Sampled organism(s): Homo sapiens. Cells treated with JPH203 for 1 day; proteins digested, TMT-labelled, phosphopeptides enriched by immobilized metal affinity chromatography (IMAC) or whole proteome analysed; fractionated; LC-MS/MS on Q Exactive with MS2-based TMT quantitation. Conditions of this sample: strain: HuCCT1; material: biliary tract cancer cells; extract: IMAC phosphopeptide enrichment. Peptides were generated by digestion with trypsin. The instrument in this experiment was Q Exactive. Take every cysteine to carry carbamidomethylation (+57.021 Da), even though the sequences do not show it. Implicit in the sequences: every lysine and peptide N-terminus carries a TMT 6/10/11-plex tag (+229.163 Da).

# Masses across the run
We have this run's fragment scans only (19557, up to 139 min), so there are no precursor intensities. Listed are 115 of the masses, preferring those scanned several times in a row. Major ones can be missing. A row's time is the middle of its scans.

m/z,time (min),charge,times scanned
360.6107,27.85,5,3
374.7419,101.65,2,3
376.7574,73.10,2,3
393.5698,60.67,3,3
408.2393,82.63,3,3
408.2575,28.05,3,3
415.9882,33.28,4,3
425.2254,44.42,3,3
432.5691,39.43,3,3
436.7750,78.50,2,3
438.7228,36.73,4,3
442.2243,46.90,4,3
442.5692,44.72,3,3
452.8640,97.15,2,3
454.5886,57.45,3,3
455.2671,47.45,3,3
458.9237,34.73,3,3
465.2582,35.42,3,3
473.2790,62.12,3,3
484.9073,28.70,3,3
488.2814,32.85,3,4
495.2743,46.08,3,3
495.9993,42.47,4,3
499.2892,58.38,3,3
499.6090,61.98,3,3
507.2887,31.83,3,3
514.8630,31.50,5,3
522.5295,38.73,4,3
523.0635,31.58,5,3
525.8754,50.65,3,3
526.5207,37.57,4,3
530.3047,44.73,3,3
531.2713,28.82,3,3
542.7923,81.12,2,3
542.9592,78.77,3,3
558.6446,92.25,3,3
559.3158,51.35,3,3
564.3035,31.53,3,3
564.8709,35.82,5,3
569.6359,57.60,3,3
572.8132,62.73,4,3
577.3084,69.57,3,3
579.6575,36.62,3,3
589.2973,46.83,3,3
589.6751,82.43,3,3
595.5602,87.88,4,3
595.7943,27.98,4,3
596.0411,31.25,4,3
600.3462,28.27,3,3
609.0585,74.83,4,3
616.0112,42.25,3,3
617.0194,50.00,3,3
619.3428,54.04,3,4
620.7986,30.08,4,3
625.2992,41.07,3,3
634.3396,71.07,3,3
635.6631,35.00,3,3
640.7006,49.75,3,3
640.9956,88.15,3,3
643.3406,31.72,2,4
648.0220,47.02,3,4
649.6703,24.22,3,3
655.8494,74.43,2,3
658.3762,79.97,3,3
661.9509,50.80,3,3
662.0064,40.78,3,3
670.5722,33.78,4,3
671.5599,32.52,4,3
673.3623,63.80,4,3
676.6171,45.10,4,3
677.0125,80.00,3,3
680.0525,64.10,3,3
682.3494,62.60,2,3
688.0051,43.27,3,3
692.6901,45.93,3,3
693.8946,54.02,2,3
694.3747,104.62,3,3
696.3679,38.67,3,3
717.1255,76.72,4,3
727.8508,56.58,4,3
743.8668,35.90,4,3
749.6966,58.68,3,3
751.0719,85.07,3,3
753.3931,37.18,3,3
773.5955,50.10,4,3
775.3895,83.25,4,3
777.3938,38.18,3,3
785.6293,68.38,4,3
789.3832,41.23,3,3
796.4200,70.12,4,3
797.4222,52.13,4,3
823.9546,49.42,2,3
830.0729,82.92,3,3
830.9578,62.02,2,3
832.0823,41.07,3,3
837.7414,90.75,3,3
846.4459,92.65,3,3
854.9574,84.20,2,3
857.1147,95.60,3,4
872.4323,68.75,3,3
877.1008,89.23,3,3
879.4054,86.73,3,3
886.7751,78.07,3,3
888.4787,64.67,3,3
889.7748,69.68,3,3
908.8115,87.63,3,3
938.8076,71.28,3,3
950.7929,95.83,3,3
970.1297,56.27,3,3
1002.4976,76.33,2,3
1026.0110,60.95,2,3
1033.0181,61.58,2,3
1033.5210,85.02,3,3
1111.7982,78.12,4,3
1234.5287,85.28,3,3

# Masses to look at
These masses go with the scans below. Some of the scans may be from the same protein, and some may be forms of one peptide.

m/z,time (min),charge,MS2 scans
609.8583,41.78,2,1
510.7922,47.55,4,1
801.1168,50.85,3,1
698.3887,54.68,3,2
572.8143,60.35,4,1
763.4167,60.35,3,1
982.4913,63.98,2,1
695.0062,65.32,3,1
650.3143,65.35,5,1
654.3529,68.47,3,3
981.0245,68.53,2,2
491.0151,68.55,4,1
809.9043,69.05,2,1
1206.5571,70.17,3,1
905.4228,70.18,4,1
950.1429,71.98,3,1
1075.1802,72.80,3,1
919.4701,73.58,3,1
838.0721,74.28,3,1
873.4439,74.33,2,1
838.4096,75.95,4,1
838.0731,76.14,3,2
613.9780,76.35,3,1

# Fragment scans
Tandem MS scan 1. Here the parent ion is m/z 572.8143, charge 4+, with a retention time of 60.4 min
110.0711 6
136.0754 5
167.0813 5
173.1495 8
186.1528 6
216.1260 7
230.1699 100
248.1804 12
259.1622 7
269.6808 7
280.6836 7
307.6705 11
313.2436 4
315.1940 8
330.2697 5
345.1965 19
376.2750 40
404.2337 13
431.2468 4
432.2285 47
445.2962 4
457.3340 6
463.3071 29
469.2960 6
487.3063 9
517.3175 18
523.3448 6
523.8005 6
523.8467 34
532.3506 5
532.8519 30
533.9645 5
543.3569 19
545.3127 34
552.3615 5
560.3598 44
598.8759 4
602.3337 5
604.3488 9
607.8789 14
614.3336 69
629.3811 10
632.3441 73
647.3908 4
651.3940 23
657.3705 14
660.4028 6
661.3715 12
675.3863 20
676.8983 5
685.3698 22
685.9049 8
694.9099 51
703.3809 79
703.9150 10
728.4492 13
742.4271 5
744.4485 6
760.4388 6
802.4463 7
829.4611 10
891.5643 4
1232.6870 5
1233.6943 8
Candidate peptides:
#1 DSISAVSSEKVS[+79.9663]PSK | 99%
Annotated peaks: 230.1699 tag ion, 280.6836 y3²⁺, 315.1940 y4-H3PO4²⁺, 345.1965 b1, 376.2750 y1, 404.2337 a2, 432.2285 b2, 445.2962 y2-H2O, 457.3340 KV internal, 463.3071 y2, 469.2960 EK-H2O internal, 487.3063 EK internal, 517.3175 a3, 543.3569 y6-H3PO4²⁺, 545.3127 b3, 560.3598 y3, 604.3488 a4, 607.8789 y7-H3PO4²⁺, 614.3336 b4-H2O, 629.3811 y4-H3PO4, 632.3441 b4, 651.3940 y8-H3PO4²⁺, 661.3715 SSEK internal, 675.3863 a5, 685.3698 b5-H2O, 694.9099 y9-H3PO4²⁺, 703.3809 b5, 728.4492 y5-H3PO4, 744.4485 y10-H3PO4²⁺, 802.4463 b6

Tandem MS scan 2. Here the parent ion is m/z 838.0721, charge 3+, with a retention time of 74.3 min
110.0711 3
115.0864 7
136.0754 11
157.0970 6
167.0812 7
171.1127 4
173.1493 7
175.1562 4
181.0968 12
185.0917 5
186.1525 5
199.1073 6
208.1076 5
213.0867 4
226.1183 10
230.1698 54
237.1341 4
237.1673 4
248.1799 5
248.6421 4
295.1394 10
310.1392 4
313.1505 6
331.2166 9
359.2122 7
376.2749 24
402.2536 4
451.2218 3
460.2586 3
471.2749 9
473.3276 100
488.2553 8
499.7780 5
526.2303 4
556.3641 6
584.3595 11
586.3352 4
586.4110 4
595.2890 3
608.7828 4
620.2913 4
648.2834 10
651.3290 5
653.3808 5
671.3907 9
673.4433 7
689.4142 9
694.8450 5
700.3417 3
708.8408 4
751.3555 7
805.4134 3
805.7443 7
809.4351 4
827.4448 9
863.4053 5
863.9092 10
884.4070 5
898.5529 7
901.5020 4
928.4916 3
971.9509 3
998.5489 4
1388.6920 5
Candidate peptides:
#1 EECPRPMSISPPDFS[+79.9663]PK | 99%
Annotated peaks: 157.0970 SP-CO internal, 167.0812 SP-H2O internal, 185.0917 SP internal, 213.0867 PD internal, 230.1698 tag ion, 237.1673 y2²⁺, 310.1392 PPD internal, 331.2166 a1, 359.2122 b1, 376.2749 y1, 451.2218 b5²⁺, 460.2586 a2, 473.3276 y2, 488.2553 b2, 499.7780 y7-H3PO4²⁺, 608.7828 b8²⁺, 620.2913 a3, 648.2834 b3, 689.4142 y4-H3PO4, 708.8408 b10²⁺, 805.4134 prec-H3PO4³⁺, 805.7443 prec-H3PO4³⁺ M+1, 863.4053 b13²⁺, 863.9092 b13²⁺ M+1, 884.4070 b5-NH3, 901.5020 y6-H3PO4, 998.5489 y7-H3PO4

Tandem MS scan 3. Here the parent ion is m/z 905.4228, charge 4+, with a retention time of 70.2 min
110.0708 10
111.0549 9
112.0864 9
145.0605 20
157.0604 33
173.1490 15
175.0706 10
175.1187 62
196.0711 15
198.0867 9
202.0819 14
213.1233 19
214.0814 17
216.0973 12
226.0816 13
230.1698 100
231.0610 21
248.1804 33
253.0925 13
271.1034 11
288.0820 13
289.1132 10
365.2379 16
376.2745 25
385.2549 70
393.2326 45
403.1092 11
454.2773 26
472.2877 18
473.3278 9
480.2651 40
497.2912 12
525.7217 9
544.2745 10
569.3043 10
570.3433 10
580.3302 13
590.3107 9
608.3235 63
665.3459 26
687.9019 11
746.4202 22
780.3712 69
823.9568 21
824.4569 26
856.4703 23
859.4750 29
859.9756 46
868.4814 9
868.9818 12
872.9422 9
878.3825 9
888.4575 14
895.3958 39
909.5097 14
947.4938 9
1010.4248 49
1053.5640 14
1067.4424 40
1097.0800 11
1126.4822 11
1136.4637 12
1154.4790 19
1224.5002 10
Candidate peptides:
#1 YSQGDDDGSSSSGGSSVAGSQSTLFKDS[+79.9663]PLR isolated at M+1 | 75%
#2 YSQGDDDGSSSSGGSSVAGSQS[+79.9663]TLFKDSPLR isolated at M+1 | 10%
#3 YSQGDDDGSSSSGGSSVAGSQST[+79.9663]LFKDSPLR isolated at M+1 | 10%
Annotated peaks, taking the likeliest candidate: 112.0864 R-NH3 immonium, 145.0605 GS internal, 157.0604 SS-H2O internal, 175.0706 SS internal, 175.1187 y1, 198.0867 SQ-H2O internal, 202.0819 SGG internal, 216.0973 SQ internal, 230.1698 tag ion, 231.0610 DD internal, 288.0820 GDD internal, 289.1132 SSGG internal, 365.2379 a1, 385.2549 y3, 393.2326 b1, 403.1092 GDDD internal, 454.2773 y4-H3PO4, 480.2651 b2, 569.3043 y5-H3PO4, 580.3302 a3, 590.3107 b3-H2O, 608.3235 b3, 665.3459 b4, 687.9019 y10-H3PO4²⁺, 780.3712 b5, 823.9568 y13-H3PO4²⁺, 824.4569 y13-H3PO4²⁺ M+1, 859.4750 y14-H3PO4²⁺, 859.9756 y14-H3PO4²⁺ M+1, 872.9422 y13²⁺, 895.3958 b6, 1010.4248 b7, 1067.4424 b8, 1126.4822 a9, 1136.4637 b9-H2O, 1154.4790 b9

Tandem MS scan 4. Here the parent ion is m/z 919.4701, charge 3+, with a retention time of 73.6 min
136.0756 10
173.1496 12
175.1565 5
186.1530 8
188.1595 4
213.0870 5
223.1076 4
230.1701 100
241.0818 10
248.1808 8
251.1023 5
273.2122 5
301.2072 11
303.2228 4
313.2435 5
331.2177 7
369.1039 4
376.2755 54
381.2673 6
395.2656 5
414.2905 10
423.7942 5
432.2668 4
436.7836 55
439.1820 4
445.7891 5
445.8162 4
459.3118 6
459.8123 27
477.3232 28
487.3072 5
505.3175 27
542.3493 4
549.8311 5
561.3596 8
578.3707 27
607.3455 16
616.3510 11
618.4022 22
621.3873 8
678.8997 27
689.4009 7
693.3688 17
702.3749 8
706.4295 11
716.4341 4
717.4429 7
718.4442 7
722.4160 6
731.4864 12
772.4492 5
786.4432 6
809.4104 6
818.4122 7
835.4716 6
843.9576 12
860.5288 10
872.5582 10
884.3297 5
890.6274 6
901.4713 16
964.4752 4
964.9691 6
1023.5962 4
Candidate peptides:
#1 TTKT[+79.9663]PEDGDYSYEIIEK | 99%
Annotated peaks: 136.0756 Y immonium, 230.1701 tag ion, 303.2228 a1, 331.2177 b1, 376.2755 y1, 395.2656 b3²⁺, 432.2668 b2, 436.7836 b4-H3PO4²⁺, 487.3072 y2-H2O, 505.3175 y2, 549.8311 b6-H3PO4²⁺, 607.3455 b7-H3PO4²⁺, 618.4022 y3, 693.3688 b9-H3PO4²⁺, 731.4864 y4, 818.4122 b11-H3PO4²⁺, 860.5288 y5, 872.5582 b4-H3PO4, 964.4752 b13-H3PO4²⁺, 964.9691 b13-H3PO4²⁺ M+1, 1023.5962 y6

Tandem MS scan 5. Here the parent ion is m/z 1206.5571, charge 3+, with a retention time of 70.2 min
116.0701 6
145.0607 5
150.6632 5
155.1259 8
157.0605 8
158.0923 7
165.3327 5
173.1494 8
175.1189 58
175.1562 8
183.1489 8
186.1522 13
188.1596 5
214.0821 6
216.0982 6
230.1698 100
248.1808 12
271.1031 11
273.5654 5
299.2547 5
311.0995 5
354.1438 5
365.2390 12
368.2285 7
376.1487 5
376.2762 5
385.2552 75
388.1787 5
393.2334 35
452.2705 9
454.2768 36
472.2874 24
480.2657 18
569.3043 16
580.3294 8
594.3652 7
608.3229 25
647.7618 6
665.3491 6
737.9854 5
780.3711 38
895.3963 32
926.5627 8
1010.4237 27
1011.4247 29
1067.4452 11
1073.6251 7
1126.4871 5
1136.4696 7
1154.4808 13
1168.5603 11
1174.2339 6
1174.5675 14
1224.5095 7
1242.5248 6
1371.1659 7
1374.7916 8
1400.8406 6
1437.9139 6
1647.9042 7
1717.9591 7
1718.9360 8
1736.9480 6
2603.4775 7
Candidate peptides:
#1 YSQGDDDGSSSSGGSSVAGSQSTLFKDS[+79.9663]PLR | 99%
Annotated peaks: 145.0607 GS internal, 158.0923 y1-NH3, 175.1189 y1, 216.0982 SQ internal, 230.1698 tag ion, 365.2390 a1, 368.2285 y3-NH3, 385.2552 y3, 393.2334 b1, 452.2705 a2, 454.2768 y4-H3PO4, 480.2657 b2, 569.3043 y5-H3PO4, 580.3294 a3, 608.3229 b3, 665.3491 b4, 780.3711 b5, 895.3963 b6, 926.5627 y6-H3PO4, 1010.4237 b7, 1011.4247 b7 M+1, 1067.4452 b8, 1073.6251 y7-H3PO4, 1126.4871 a9, 1136.4696 b9-H2O, 1154.4808 b9, 1374.7916 y10-H3PO4

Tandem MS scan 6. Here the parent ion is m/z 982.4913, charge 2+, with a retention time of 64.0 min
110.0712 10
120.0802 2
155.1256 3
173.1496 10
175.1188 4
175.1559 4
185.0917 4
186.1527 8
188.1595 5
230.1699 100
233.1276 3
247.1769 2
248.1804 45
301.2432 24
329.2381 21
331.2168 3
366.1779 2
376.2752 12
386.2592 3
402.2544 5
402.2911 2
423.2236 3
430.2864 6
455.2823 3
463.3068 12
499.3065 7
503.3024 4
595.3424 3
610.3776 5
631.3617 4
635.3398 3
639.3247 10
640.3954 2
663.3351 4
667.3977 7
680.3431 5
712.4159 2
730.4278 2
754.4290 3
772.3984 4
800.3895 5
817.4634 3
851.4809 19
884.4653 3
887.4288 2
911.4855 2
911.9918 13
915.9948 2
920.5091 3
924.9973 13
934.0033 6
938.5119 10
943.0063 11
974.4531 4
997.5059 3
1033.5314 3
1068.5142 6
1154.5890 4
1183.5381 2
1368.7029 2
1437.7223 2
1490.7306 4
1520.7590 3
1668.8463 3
Candidate peptides:
#1 VTSGGVSES[+79.9663]PSGFSK | 65%
#2 VTSGGVS[+79.9663]ESPSGFSK | 30%
Annotated peaks, taking the likeliest candidate: 120.0802 F immonium, 230.1699 tag ion, 301.2432 a1, 329.2381 b1, 376.2752 y1, 402.2911 a2, 430.2864 b2, 463.3068 y2, 499.3065 b3-H2O, 610.3776 y3, 631.3617 b5, 667.3977 y4, 712.4159 b6-H2O, 730.4278 b6, 754.4290 y5, 817.4634 b7, 851.4809 y6, 920.5091 y7-H3PO4, 1490.7306 b14-H3PO4

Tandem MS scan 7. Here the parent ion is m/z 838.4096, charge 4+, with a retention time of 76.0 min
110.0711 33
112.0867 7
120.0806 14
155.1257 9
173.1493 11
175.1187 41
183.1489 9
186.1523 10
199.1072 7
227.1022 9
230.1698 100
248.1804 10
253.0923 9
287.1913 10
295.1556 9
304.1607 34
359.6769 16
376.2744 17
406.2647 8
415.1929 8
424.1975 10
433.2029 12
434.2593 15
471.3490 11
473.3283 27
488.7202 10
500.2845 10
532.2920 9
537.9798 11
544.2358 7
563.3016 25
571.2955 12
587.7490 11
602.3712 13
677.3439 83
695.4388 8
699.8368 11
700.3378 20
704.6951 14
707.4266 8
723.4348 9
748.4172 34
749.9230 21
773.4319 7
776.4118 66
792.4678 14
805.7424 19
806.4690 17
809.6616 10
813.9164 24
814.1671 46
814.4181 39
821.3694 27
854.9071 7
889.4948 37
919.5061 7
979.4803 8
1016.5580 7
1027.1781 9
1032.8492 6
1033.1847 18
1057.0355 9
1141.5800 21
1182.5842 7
Candidate peptides:
#1 GFENVIHDKLPLQES[+79.9663]EEEEREER | 99%
Annotated peaks: 110.0711 H immonium, 112.0867 R-NH3 immonium, 120.0806 F immonium, 175.1187 y1, 230.1698 tag ion, 253.0923 HD internal, 287.1913 b1, 295.1556 y4²⁺, 304.1607 y2, 359.6769 y5²⁺, 406.2647 a2, 415.1929 y3-H2O, 424.1975 y6²⁺, 433.2029 y3, 434.2593 b2, 471.3490 KL internal, 488.7202 y7²⁺, 500.2845 b9³⁺, 537.9798 b10³⁺, 544.2358 y8-H2O²⁺, 563.3016 b3, 571.2955 b8²⁺, 587.7490 y9-H3PO4²⁺, 677.3439 b4, 700.3378 y5-H2O, 723.4348 IHDK internal, 748.4172 a5, 749.9230 b9²⁺, 776.4118 b5, 806.4690 b10²⁺, 813.9164 prec-H3PO4⁴⁺, 814.1671 prec-H3PO4⁴⁺ M+1, 814.4181 prec-H3PO4⁴⁺ M+2, 889.4948 b6, 1141.5800 b8, 1182.5842 y17-H3PO4²⁺

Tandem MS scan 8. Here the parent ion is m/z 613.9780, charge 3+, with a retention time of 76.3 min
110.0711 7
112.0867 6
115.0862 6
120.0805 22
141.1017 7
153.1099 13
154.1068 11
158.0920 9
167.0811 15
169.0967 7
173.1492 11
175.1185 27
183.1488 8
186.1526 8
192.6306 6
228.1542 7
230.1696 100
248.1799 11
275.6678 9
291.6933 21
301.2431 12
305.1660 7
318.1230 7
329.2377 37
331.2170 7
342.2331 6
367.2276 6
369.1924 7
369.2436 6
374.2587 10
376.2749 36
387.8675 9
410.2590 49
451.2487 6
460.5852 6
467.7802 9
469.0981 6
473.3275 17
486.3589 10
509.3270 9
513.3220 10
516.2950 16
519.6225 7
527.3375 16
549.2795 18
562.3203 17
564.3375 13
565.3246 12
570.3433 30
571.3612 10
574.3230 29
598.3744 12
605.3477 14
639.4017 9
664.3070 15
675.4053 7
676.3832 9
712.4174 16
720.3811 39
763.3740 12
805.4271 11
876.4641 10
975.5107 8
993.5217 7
Candidate peptides:
#1 VPTANVS[+79.9663]VVDLTCR | 99%
Annotated peaks: 112.0867 R-NH3 immonium, 158.0920 y1-NH3, 175.1185 y1, 230.1696 tag ion, 301.2431 a1, 318.1230 y2-NH3, 329.2377 b1, 509.3270 b3-H2O, 527.3375 b3, 549.2795 y4, 598.3744 b4, 664.3070 y5, 712.4174 b5, 763.3740 y6

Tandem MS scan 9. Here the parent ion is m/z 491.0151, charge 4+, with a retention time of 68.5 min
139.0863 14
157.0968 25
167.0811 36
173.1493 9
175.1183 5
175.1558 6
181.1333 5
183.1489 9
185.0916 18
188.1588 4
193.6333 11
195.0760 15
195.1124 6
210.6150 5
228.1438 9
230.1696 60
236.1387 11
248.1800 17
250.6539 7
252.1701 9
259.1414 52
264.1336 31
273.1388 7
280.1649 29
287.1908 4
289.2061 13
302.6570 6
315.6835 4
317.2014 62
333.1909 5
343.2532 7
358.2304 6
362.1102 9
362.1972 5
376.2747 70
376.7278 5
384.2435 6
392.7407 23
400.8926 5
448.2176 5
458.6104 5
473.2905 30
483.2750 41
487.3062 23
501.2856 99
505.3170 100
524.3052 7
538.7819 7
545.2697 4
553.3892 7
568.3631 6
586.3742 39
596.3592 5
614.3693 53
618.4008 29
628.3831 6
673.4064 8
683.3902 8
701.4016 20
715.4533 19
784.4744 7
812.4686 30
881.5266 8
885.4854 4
Candidate peptides:
#1 SPSLSPSPPS[+79.9663]PLEK | 98%
Annotated peaks: 157.0968 PS-CO internal, 167.0811 PS-H2O internal, 185.0916 PS internal, 195.1124 PP internal, 230.1696 tag ion, 289.2061 a1, 317.2014 b1, 358.2304 y4²⁺, 362.1102 PPS[+79.9663] internal, 376.2747 y1, 392.7407 y5-H3PO4²⁺, 473.2905 a3, 483.2750 b3-H2O, 487.3062 y2-H2O, 501.2856 b3, 505.3170 y2, 538.7819 y7²⁺, 586.3742 a4, 596.3592 b4-H2O, 614.3693 b4, 618.4008 y3, 673.4064 a5, 683.3902 b5-H2O, 701.4016 b5, 715.4533 y4, 784.4744 y5-H3PO4, 881.5266 y6-H3PO4, 885.4854 b7

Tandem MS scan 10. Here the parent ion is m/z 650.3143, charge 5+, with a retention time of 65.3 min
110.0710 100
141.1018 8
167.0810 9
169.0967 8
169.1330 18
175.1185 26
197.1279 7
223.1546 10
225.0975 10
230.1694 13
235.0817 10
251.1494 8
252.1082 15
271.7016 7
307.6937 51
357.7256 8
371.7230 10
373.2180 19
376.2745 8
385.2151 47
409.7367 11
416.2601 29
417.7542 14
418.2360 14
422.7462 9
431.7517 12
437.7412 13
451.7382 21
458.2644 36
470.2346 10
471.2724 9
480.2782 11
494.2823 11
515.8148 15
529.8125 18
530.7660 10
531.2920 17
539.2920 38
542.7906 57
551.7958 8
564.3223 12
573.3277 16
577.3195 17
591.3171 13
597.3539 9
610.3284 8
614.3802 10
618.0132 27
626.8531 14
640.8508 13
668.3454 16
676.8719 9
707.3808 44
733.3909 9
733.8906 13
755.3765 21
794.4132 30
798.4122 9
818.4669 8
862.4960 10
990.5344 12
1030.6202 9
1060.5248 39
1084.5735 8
Candidate peptides:
#1 RLNECIS[+79.9663]PVANEMNHLPAHSHDLQR | 99%
Annotated peaks: 110.0710 H immonium, 175.1185 y1, 230.1694 tag ion, 371.7230 b4²⁺, 416.2601 y3, 451.7382 b5²⁺, 530.7660 y9²⁺, 531.2920 y4, 542.7906 b7-H3PO4²⁺, 591.3171 b8-H3PO4²⁺, 640.8508 b9-H3PO4²⁺, 668.3454 y5, 733.3909 b11-H3PO4²⁺, 733.8906 b11-H3PO4²⁺ M+1, 755.3765 y6, 1060.5248 y9, 1084.5735 b7-H3PO4

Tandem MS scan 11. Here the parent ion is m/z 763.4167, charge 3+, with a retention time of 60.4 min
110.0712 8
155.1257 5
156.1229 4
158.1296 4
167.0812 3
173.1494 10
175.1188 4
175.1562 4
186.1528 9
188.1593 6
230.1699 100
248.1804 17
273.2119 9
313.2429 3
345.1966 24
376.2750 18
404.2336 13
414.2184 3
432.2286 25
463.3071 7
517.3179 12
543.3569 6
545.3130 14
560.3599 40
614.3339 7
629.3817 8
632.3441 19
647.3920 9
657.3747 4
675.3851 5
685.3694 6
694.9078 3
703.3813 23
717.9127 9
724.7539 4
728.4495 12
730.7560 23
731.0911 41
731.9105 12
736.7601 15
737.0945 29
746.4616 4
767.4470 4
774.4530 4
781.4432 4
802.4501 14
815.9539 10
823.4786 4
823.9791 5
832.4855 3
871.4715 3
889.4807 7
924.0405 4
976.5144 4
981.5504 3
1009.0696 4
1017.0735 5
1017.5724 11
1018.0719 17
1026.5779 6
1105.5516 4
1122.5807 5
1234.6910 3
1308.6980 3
Same neutral mass as scan 1, in a different charge state and at about the same time. Shared peaks include that scan's b2, b3, b4, b5, b6, y1, y2 and y3.
Candidate peptides:
#1 DSISAVSSEKVS[+79.9663]PSK | 99%
Annotated peaks: 230.1699 tag ion, 345.1966 b1, 376.2750 y1, 404.2336 a2, 414.2184 b2-H2O, 432.2286 b2, 463.3071 y2, 517.3179 a3, 543.3569 y6-H3PO4²⁺, 545.3130 b3, 560.3599 y3, 614.3339 b4-H2O, 629.3817 y4-H3PO4, 632.3441 b4, 675.3851 a5, 685.3694 b5-H2O, 694.9078 y9-H3PO4²⁺, 703.3813 b5, 728.4495 y5-H3PO4, 730.7560 prec-H3PO4³⁺, 731.0911 prec-H3PO4³⁺ M+1, 731.9105 b10²⁺, 774.4530 a6, 781.4432 b11²⁺, 802.4501 b6, 815.9539 b12-H3PO4²⁺, 823.4786 y12-H3PO4²⁺, 823.9791 y12-H3PO4²⁺ M+1, 871.4715 b7-H2O, 889.4807 b7, 976.5144 b8, 1105.5516 b9

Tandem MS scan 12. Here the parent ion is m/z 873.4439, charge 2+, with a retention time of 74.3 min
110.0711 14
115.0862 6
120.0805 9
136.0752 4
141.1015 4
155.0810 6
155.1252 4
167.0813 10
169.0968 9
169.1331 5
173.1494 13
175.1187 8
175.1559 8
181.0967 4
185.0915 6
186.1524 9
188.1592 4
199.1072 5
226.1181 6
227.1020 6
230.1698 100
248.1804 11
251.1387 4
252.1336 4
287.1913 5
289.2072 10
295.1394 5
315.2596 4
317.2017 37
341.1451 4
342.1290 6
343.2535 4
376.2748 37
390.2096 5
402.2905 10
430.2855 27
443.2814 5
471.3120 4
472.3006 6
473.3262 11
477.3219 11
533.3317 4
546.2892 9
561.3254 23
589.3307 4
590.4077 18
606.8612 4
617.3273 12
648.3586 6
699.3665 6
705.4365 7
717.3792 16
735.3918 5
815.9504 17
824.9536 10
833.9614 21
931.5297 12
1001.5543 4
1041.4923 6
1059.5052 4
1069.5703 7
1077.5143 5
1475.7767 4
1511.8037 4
Candidate peptides:
#1 SLMSS[+79.9663]PEDLTK | 98%
Annotated peaks: 230.1698 tag ion, 289.2072 a1, 317.2017 b1, 342.1290 PED internal, 376.2748 y1, 402.2905 a2, 430.2855 b2, 477.3219 y2, 533.3317 a3, 561.3254 b3, 590.4077 y3, 648.3586 b4, 705.4365 y4, 717.3792 b5-H3PO4, 931.5297 y6

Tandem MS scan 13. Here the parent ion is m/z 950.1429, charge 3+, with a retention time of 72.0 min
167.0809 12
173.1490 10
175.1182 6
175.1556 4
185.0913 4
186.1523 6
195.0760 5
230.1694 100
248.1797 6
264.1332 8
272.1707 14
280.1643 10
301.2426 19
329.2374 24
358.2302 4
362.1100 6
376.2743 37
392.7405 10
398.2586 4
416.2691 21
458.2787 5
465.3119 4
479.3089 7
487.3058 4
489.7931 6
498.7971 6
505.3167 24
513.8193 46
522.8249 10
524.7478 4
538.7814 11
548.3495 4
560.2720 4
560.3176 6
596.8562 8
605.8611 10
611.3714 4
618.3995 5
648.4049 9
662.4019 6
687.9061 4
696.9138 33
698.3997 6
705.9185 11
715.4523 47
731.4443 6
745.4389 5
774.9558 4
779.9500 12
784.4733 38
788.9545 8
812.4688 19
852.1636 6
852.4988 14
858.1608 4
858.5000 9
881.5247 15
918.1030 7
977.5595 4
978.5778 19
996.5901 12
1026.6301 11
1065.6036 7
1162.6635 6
Against scan 9, this peptide measures about 887.38 Da heavier. The peaks in common include that scan's y1, y2, y3, y4, y4²⁺ and y7²⁺.
Candidate peptides:
#1 VSPSKS[+79.9663]PSLS[+79.9663]PSPPS[+79.9663]PLEK | 65%
#2 VSPSKS[+79.9663]PSLSPS[+79.9663]PPS[+79.9663]PLEK | 25%
Annotated peaks, taking the likeliest candidate: 167.0809 SP-H2O internal, 185.0913 SP internal, 230.1694 tag ion, 301.2426 a1, 329.2374 b1, 358.2302 y4²⁺, 362.1100 PPS[+79.9663] internal, 376.2743 y1, 392.7405 y5-H3PO4²⁺, 398.2586 b2-H2O, 416.2691 b2, 479.3089 b5²⁺, 487.3058 y2-H2O, 489.7931 y7-H3PO4²⁺, 505.3167 y2, 513.8193 b6-H3PO4²⁺, 538.7814 y7²⁺, 605.8611 b8-H3PO4²⁺, 618.3995 y3, 662.4019 b9-H3PO4²⁺, 715.4523 y4, 784.4733 y5-H3PO4, 881.5247 y6-H3PO4, 978.5778 y7-H3PO4, 1026.6301 b6-H3PO4, 1065.6036 y8-H3PO4, 1162.6635 y9-H3PO4

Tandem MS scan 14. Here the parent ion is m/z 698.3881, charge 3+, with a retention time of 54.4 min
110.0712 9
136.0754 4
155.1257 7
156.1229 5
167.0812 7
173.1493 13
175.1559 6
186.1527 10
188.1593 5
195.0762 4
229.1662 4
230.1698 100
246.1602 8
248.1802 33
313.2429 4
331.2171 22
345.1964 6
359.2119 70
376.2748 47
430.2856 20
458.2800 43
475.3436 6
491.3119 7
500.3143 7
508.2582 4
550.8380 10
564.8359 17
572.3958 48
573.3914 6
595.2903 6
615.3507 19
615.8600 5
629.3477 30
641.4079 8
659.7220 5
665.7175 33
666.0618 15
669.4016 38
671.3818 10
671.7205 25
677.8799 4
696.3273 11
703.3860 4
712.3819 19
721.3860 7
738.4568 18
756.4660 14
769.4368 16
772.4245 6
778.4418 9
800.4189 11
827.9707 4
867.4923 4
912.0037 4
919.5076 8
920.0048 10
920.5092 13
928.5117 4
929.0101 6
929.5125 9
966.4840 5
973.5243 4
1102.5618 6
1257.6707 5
Candidate peptides:
#1 EVPSKEEPS[+79.9663]PVK | 99%
Annotated peaks: 230.1698 tag ion, 331.2171 a1, 359.2119 b1, 376.2748 y1, 430.2856 a2, 458.2800 b2, 475.3436 y2, 491.3119 b5-H2O²⁺, 500.3143 b5²⁺, 564.8359 b6²⁺, 572.3958 y3, 677.8799 b8²⁺, 721.3860 y4-H2O

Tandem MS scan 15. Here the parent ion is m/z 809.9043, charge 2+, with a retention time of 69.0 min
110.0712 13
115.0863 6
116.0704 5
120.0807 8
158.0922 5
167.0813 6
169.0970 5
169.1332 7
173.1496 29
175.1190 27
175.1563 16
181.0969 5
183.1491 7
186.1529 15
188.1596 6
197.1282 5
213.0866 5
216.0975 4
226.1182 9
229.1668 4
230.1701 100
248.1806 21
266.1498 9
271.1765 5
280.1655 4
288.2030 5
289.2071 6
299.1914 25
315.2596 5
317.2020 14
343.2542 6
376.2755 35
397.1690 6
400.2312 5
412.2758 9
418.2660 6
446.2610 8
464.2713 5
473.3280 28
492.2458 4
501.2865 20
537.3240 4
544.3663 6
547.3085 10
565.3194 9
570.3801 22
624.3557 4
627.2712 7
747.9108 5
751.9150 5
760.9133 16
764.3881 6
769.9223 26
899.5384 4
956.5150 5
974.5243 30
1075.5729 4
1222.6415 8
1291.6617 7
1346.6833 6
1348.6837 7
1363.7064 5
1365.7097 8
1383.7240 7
Candidate peptides:
#1 S[+79.9663]FTPLSSSNTIR | 95%
Annotated peaks: 120.0807 F immonium, 158.0922 y1-NH3, 175.1190 y1, 230.1701 tag ion, 271.1765 y2-NH3, 288.2030 y2, 397.1690 b1, 446.2610 b2-H3PO4, 547.3085 b3-H3PO4, 627.2712 b3-H2O, 760.9133 prec-H3PO4²⁺, 764.3881 y7, 956.5150 y9-H2O, 974.5243 y9, 1075.5729 y10, 1222.6415 y11

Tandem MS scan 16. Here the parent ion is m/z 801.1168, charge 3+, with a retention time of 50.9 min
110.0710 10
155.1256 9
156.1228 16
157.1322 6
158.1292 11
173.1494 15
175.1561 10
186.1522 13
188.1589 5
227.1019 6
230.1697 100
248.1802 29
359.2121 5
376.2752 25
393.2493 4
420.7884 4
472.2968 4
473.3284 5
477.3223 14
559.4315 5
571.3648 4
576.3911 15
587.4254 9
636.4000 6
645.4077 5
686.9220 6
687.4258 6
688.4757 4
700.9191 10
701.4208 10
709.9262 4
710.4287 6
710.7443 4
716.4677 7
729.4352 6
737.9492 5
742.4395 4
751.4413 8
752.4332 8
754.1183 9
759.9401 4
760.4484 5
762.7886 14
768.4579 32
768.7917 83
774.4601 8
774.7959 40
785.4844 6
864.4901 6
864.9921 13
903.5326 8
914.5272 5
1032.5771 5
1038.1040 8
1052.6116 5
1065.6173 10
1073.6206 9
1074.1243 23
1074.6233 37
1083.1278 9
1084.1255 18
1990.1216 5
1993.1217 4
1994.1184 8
Candidate peptides:
#1 KES[+79.9663]KEETPEVTK | 99%
Annotated peaks: 230.1697 tag ion, 376.2752 y1, 393.2493 b3-H3PO4²⁺, 477.3223 y2, 559.4315 a1, 576.3911 y3, 587.4254 b1, 636.4000 b5-H3PO4²⁺, 687.4258 y4-H2O, 688.4757 a2, 700.9191 b6-H3PO4²⁺, 701.4208 b6-H3PO4²⁺ M+1, 716.4677 b2, 751.4413 b7-H3PO4²⁺, 759.9401 y9²⁺, 760.4484 y9²⁺ M+1, 768.4579 prec-H3PO4³⁺, 768.7917 prec-H3PO4³⁺ M+1, 785.4844 b3-H3PO4, 864.4901 b9-H3PO4²⁺, 903.5326 y6, 1032.5771 y7

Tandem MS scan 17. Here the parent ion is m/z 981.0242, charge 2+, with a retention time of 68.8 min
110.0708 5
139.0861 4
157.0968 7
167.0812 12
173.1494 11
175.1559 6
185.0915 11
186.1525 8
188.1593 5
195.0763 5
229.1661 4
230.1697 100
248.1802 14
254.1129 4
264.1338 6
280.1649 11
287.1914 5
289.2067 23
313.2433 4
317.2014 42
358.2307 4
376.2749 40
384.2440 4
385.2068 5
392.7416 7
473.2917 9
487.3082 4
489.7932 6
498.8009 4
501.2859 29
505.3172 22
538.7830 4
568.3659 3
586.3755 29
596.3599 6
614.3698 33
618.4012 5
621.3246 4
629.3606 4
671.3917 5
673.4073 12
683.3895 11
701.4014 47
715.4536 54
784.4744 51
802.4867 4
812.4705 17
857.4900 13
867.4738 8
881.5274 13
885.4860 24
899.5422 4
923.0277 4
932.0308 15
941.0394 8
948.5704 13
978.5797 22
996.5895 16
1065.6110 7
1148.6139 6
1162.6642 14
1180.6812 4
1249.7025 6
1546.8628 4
Same neutral mass as scan 9, in a different charge state and at about the same time. Recurring here: scan 9's b4, b5, b7, y1, y2, y3, y4 and y7²⁺.
Candidate peptides:
#1 SPSLSPSPPS[+79.9663]PLEK | 85%
#2 SPSLSPS[+79.9663]PPSPLEK | 15%
Annotated peaks, taking the likeliest candidate: 157.0968 PS-CO internal, 167.0812 PS-H2O internal, 185.0915 PS internal, 230.1697 tag ion, 289.2067 a1, 317.2014 b1, 376.2749 y1, 385.2068 PSLS internal, 473.2917 a3, 487.3082 y2-H2O, 489.7932 y7-H3PO4²⁺, 501.2859 b3, 505.3172 y2, 538.7830 y7²⁺, 586.3755 a4, 596.3599 b4-H2O, 614.3698 b4, 618.4012 y3, 673.4073 a5, 683.3895 b5-H2O, 701.4014 b5, 715.4536 y4, 784.4744 y5-H3PO4, 857.4900 a7, 867.4738 b7-H2O, 881.5274 y6-H3PO4, 885.4860 b7, 932.0308 prec-H3PO4²⁺, 978.5797 y7-H3PO4, 1065.6110 y8-H3PO4, 1148.6139 b10-H3PO4, 1162.6642 y9-H3PO4, 1249.7025 y10-H3PO4, 1546.8628 y13-H3PO4

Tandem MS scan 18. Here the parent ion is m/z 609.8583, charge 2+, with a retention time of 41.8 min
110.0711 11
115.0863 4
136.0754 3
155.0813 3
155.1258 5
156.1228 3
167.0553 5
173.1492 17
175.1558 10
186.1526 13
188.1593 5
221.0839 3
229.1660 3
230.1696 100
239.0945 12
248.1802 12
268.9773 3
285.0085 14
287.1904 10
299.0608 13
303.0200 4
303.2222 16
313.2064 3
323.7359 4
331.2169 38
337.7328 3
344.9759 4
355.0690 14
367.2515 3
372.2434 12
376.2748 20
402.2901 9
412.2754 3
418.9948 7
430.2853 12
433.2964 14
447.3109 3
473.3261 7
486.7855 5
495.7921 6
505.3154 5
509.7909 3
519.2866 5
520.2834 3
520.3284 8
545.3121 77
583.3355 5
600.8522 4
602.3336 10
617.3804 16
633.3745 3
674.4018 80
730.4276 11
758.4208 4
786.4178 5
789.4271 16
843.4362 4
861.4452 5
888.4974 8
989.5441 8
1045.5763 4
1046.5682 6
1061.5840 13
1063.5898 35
Candidate peptides:
#1 TVDGPSGK | 99%
Annotated peaks: 155.0813 GP internal, 230.1696 tag ion, 303.2222 a1, 331.2169 b1, 376.2748 y1, 402.2901 a2, 412.2754 b2-H2O, 430.2853 b2, 433.2964 y2, 520.3284 y3, 545.3121 b3, 600.8522 prec-H2O²⁺, 602.3336 b4, 617.3804 y4, 674.4018 y5, 758.4208 a6, 786.4178 b6, 789.4271 y6, 843.4362 b7, 888.4974 y7

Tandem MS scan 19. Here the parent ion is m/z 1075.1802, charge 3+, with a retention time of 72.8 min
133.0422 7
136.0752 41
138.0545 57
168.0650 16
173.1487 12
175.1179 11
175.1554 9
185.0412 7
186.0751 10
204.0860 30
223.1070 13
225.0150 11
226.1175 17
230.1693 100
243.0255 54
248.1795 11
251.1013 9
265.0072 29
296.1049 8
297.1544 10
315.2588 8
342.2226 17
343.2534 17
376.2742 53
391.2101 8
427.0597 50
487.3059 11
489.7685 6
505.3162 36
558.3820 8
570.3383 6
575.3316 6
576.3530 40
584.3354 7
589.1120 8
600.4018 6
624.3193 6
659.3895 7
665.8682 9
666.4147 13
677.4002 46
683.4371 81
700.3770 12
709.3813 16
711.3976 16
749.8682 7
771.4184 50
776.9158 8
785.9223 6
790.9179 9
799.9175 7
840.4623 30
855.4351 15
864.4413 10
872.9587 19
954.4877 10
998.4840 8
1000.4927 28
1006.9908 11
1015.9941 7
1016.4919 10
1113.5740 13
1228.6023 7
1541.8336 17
Candidate peptides:
#1 ITRT[+79.9663]PQASTYSYETSDLCYTAEK | 95%
Annotated peaks: 133.0422 C(cam) immonium, 136.0752 Y immonium, 223.1070 YS-CO internal, 226.1175 PQ internal, 230.1693 tag ion, 251.1013 YS internal, 297.1544 PQA internal, 315.2588 a1, 342.2226 b4-H3PO4²⁺, 343.2534 b1, 376.2742 y1, 391.2101 b4²⁺, 487.3059 y2-H2O, 505.3162 y2, 576.3530 y3, 584.3354 b9-H3PO4²⁺, 600.4018 b3, 624.3193 b9-H2O²⁺, 659.3895 y4-H2O, 665.8682 b10-H3PO4²⁺, 677.4002 y4, 683.4371 b4-H3PO4, 709.3813 b11-H3PO4²⁺, 790.9179 b12-H3PO4²⁺, 840.4623 y5, 855.4351 b13-H3PO4²⁺, 1000.4927 y6, 1006.9908 b16-H3PO4²⁺, 1113.5740 y7, 1228.6023 y8

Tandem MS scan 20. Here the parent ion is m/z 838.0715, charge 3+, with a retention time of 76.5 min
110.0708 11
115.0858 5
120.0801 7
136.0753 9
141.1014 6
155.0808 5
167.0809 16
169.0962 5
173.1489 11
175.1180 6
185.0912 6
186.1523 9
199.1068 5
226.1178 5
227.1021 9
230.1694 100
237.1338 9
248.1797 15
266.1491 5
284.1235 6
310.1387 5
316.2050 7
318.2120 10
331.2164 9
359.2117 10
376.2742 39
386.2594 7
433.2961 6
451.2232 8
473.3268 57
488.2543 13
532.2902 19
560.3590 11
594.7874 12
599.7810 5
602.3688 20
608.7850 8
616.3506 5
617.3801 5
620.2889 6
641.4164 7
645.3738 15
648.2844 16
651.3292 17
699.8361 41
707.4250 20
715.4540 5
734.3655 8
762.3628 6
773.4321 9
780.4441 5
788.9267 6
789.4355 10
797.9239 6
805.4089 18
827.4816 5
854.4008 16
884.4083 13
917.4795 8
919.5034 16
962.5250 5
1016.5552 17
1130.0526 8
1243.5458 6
The same precursor as scan 2, but 2 min later. A modification may sit on another residue here, which would move the fragments between the two sites. Shared peaks include scan 2's b1, b2, b3, b5²⁺, b8²⁺, y1 and y2.
Candidate peptides:
#1 EECPRPMSIS[+79.9663]PPDFSPK | 85%
#2 EECPRPMS[+79.9663]ISPPDFSPK | 15%
Annotated peaks, taking the likeliest candidate: 120.0801 F immonium, 167.0809 SP-H2O internal, 185.0912 SP internal, 230.1694 tag ion, 310.1387 PPD internal, 331.2164 a1, 359.2117 b1, 376.2742 y1, 451.2232 b5²⁺, 473.3268 y2, 488.2543 b2, 560.3590 y3, 599.7810 b8-H2O²⁺, 608.7850 b8²⁺, 620.2889 a3, 648.2844 b3, 699.8361 b10-H3PO4²⁺, 707.4250 y4, 805.4089 prec-H3PO4³⁺, 854.4008 b13-H3PO4²⁺, 884.4083 b5-NH3, 919.5034 y6, 1016.5552 y7

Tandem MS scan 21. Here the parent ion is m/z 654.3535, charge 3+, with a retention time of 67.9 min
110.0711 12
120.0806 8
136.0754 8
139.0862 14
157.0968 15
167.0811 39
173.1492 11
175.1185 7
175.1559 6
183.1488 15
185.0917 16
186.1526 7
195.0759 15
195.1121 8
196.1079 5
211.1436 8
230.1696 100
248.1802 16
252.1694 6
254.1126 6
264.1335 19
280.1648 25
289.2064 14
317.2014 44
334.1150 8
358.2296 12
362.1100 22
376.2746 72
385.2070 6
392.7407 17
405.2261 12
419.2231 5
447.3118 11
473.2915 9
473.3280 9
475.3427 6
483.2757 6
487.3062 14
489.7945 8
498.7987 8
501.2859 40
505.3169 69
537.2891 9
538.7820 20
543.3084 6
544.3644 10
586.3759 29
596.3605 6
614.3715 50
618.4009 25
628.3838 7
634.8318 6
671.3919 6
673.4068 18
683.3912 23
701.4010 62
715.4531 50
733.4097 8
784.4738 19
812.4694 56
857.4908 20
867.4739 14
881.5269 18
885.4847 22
Same neutral mass as scan 17, in a different charge state. Shared peaks include that scan's b4, b5, b7, y1, y2, y3, y4 and y7²⁺.
Candidate peptides:
#1 SPSLSPSPPS[+79.9663]PLEK | 99%
Annotated peaks: 157.0968 PS-CO internal, 167.0811 PS-H2O internal, 183.1488 PL-CO internal, 185.0917 PS internal, 195.1121 PP internal, 211.1436 PL internal, 230.1696 tag ion, 289.2064 a1, 317.2014 b1, 358.2296 y4²⁺, 362.1100 PPS[+79.9663] internal, 376.2746 y1, 385.2070 PSLS internal, 392.7407 y5-H3PO4²⁺, 473.2915 a3, 483.2757 b3-H2O, 487.3062 y2-H2O, 489.7945 y7-H3PO4²⁺, 501.2859 b3, 505.3169 y2, 538.7820 y7²⁺, 586.3759 a4, 596.3605 b4-H2O, 614.3715 b4, 618.4009 y3, 673.4068 a5, 683.3912 b5-H2O, 701.4010 b5, 715.4531 y4, 784.4738 y5-H3PO4, 857.4908 a7, 867.4739 b7-H2O, 881.5269 y6-H3PO4, 885.4847 b7

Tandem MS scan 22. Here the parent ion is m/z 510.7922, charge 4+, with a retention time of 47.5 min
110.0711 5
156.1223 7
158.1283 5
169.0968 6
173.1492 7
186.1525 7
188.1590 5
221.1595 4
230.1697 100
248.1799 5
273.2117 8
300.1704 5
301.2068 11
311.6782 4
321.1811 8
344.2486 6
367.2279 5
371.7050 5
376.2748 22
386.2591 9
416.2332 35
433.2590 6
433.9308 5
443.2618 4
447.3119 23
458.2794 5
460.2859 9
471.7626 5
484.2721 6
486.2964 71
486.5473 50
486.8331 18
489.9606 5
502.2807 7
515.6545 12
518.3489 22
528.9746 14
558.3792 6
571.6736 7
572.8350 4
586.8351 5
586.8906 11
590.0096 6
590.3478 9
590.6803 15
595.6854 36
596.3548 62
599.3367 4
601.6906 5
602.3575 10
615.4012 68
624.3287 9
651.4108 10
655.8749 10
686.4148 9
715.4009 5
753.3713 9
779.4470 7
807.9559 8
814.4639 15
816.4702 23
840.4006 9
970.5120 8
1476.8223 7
Candidate peptides:
#1 ADS[+79.9663]RESLKPAAK | 98%
Annotated peaks: 230.1697 tag ion, 273.2117 a1, 301.2068 b1, 321.1811 b4-H3PO4²⁺, 376.2748 y1, 416.2332 b2, 447.3119 y2, 486.2964 prec-H3PO4⁴⁺, 486.5473 prec-H3PO4⁴⁺ M+1, 486.8331 y5²⁺, 518.3489 y3, 558.3792 SLK internal, 586.8906 y7²⁺, 615.4012 y4, 651.4108 y8²⁺, 970.5120 b7-H3PO4

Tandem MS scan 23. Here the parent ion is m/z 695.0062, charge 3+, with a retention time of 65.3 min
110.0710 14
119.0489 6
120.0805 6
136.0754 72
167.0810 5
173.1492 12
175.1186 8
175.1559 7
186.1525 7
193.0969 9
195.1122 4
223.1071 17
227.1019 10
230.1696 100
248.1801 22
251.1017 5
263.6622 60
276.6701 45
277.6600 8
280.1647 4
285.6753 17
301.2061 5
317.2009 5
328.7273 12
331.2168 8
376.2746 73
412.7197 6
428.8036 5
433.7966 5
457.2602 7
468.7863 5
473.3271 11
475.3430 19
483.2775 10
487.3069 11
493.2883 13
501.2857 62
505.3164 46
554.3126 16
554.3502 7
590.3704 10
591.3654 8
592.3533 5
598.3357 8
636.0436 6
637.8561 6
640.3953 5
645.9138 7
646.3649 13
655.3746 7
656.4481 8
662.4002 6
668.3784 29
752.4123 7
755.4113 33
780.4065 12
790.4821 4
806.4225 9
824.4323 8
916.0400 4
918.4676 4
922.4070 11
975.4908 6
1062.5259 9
Candidate peptides:
#1 TTS[+79.9663]PPEVSGYSYEK | 80%
#2 TT[+79.9663]SPPEVSGYSYEK | 15%
Annotated peaks, taking the likeliest candidate: 136.0754 Y immonium, 230.1696 tag ion, 331.2168 b1, 376.2746 y1, 487.3069 y2-H2O, 501.2857 b3-H3PO4, 505.3164 y2, 598.3357 b4-H3PO4, 668.3784 y3, 755.4113 y4, 824.4323 b6-H3PO4, 918.4676 y5, 922.4070 b6, 975.4908 y6, 1062.5259 y7

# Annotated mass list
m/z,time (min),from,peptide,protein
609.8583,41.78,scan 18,TVDGPSGK,GAPDH
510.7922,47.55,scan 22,ADS[+79.9663]RESLKPAAK,MAP1B
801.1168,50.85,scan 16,KES[+79.9663]KEETPEVTK,MAP1B
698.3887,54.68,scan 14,EVPSKEEPS[+79.9663]PVK,MAP1B
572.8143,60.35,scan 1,DSISAVSSEKVS[+79.9663]PSK,MAP1B
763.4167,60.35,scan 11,DSISAVSSEKVS[+79.9663]PSK,MAP1B
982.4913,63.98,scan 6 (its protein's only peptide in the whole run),VTSGGVSES[+79.9663]PSGFSK (site uncertain),CHEK1 (rests on one peptide)
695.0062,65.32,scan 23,TTS[+79.9663]PPEVSGYSYEK (site uncertain),MAP1B
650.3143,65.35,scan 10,RLNECIS[+79.9663]PVANEMNHLPAHSHDLQR,SP100
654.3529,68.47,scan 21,SPSLSPSPPS[+79.9663]PLEK,MAP1B
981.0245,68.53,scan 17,SPSLSPSPPS[+79.9663]PLEK (site uncertain),MAP1B
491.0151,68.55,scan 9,SPSLSPSPPS[+79.9663]PLEK,MAP1B
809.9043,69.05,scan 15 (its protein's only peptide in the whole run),S[+79.9663]FTPLSSSNTIR,PFKFB2 (rests on one peptide)
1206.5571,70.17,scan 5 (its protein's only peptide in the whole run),YSQGDDDGSSSSGGSSVAGSQSTLFKDS[+79.9663]PLR,SUN2 (rests on one peptide)
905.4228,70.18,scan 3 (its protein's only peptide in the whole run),YSQGDDDGSSSSGGSSVAGSQSTLFKDS[+79.9663]PLR isolated at M+1 (site uncertain),SUN2 (rests on one peptide)
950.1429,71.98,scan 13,VSPSKS[+79.9663]PSLS[+79.9663]PSPPS[+79.9663]PLEK (site uncertain),MAP1B
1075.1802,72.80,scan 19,ITRT[+79.9663]PQASTYSYETSDLCYTAEK,MAP1B
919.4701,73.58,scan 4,TTKT[+79.9663]PEDGDYSYEIIEK,MAP1B
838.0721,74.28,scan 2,EECPRPMSISPPDFS[+79.9663]PK,MAP1B
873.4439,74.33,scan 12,SLMSS[+79.9663]PEDLTK,MAP1B
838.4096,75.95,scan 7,GFENVIHDKLPLQES[+79.9663]EEEEREER,SP100
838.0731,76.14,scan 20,EECPRPMSIS[+79.9663]PPDFSPK (site uncertain),MAP1B
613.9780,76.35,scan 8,VPTANVS[+79.9663]VVDLTCR,GAPDH

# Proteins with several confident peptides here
- Scans 1, 2, 4, 9, 11, 12, 13, 14, 16, 17, 19, 20, 21, 22 and 23: 11 peptides of Microtubule-associated protein 1B (MAP1B, P46821). These scans cover residues 539-550, 559-570, 606-617, 828-838, 1241-1269, 1611-1627, 1929-1945, 1963-1976 and 2048-2070 of its 2468 residues.
- Scans 7 and 10: 2 peptides of Nuclear autoantigen Sp-100 (SP100, P23497). These scans cover residues 12-36 and 143-165 of its 879 residues.
- Scans 8 and 18: 2 peptides of Glyceraldehyde-3-phosphate dehydrogenase (GAPDH, P04406). These scans cover residues 187-194 and 235-248 of its 335 residues.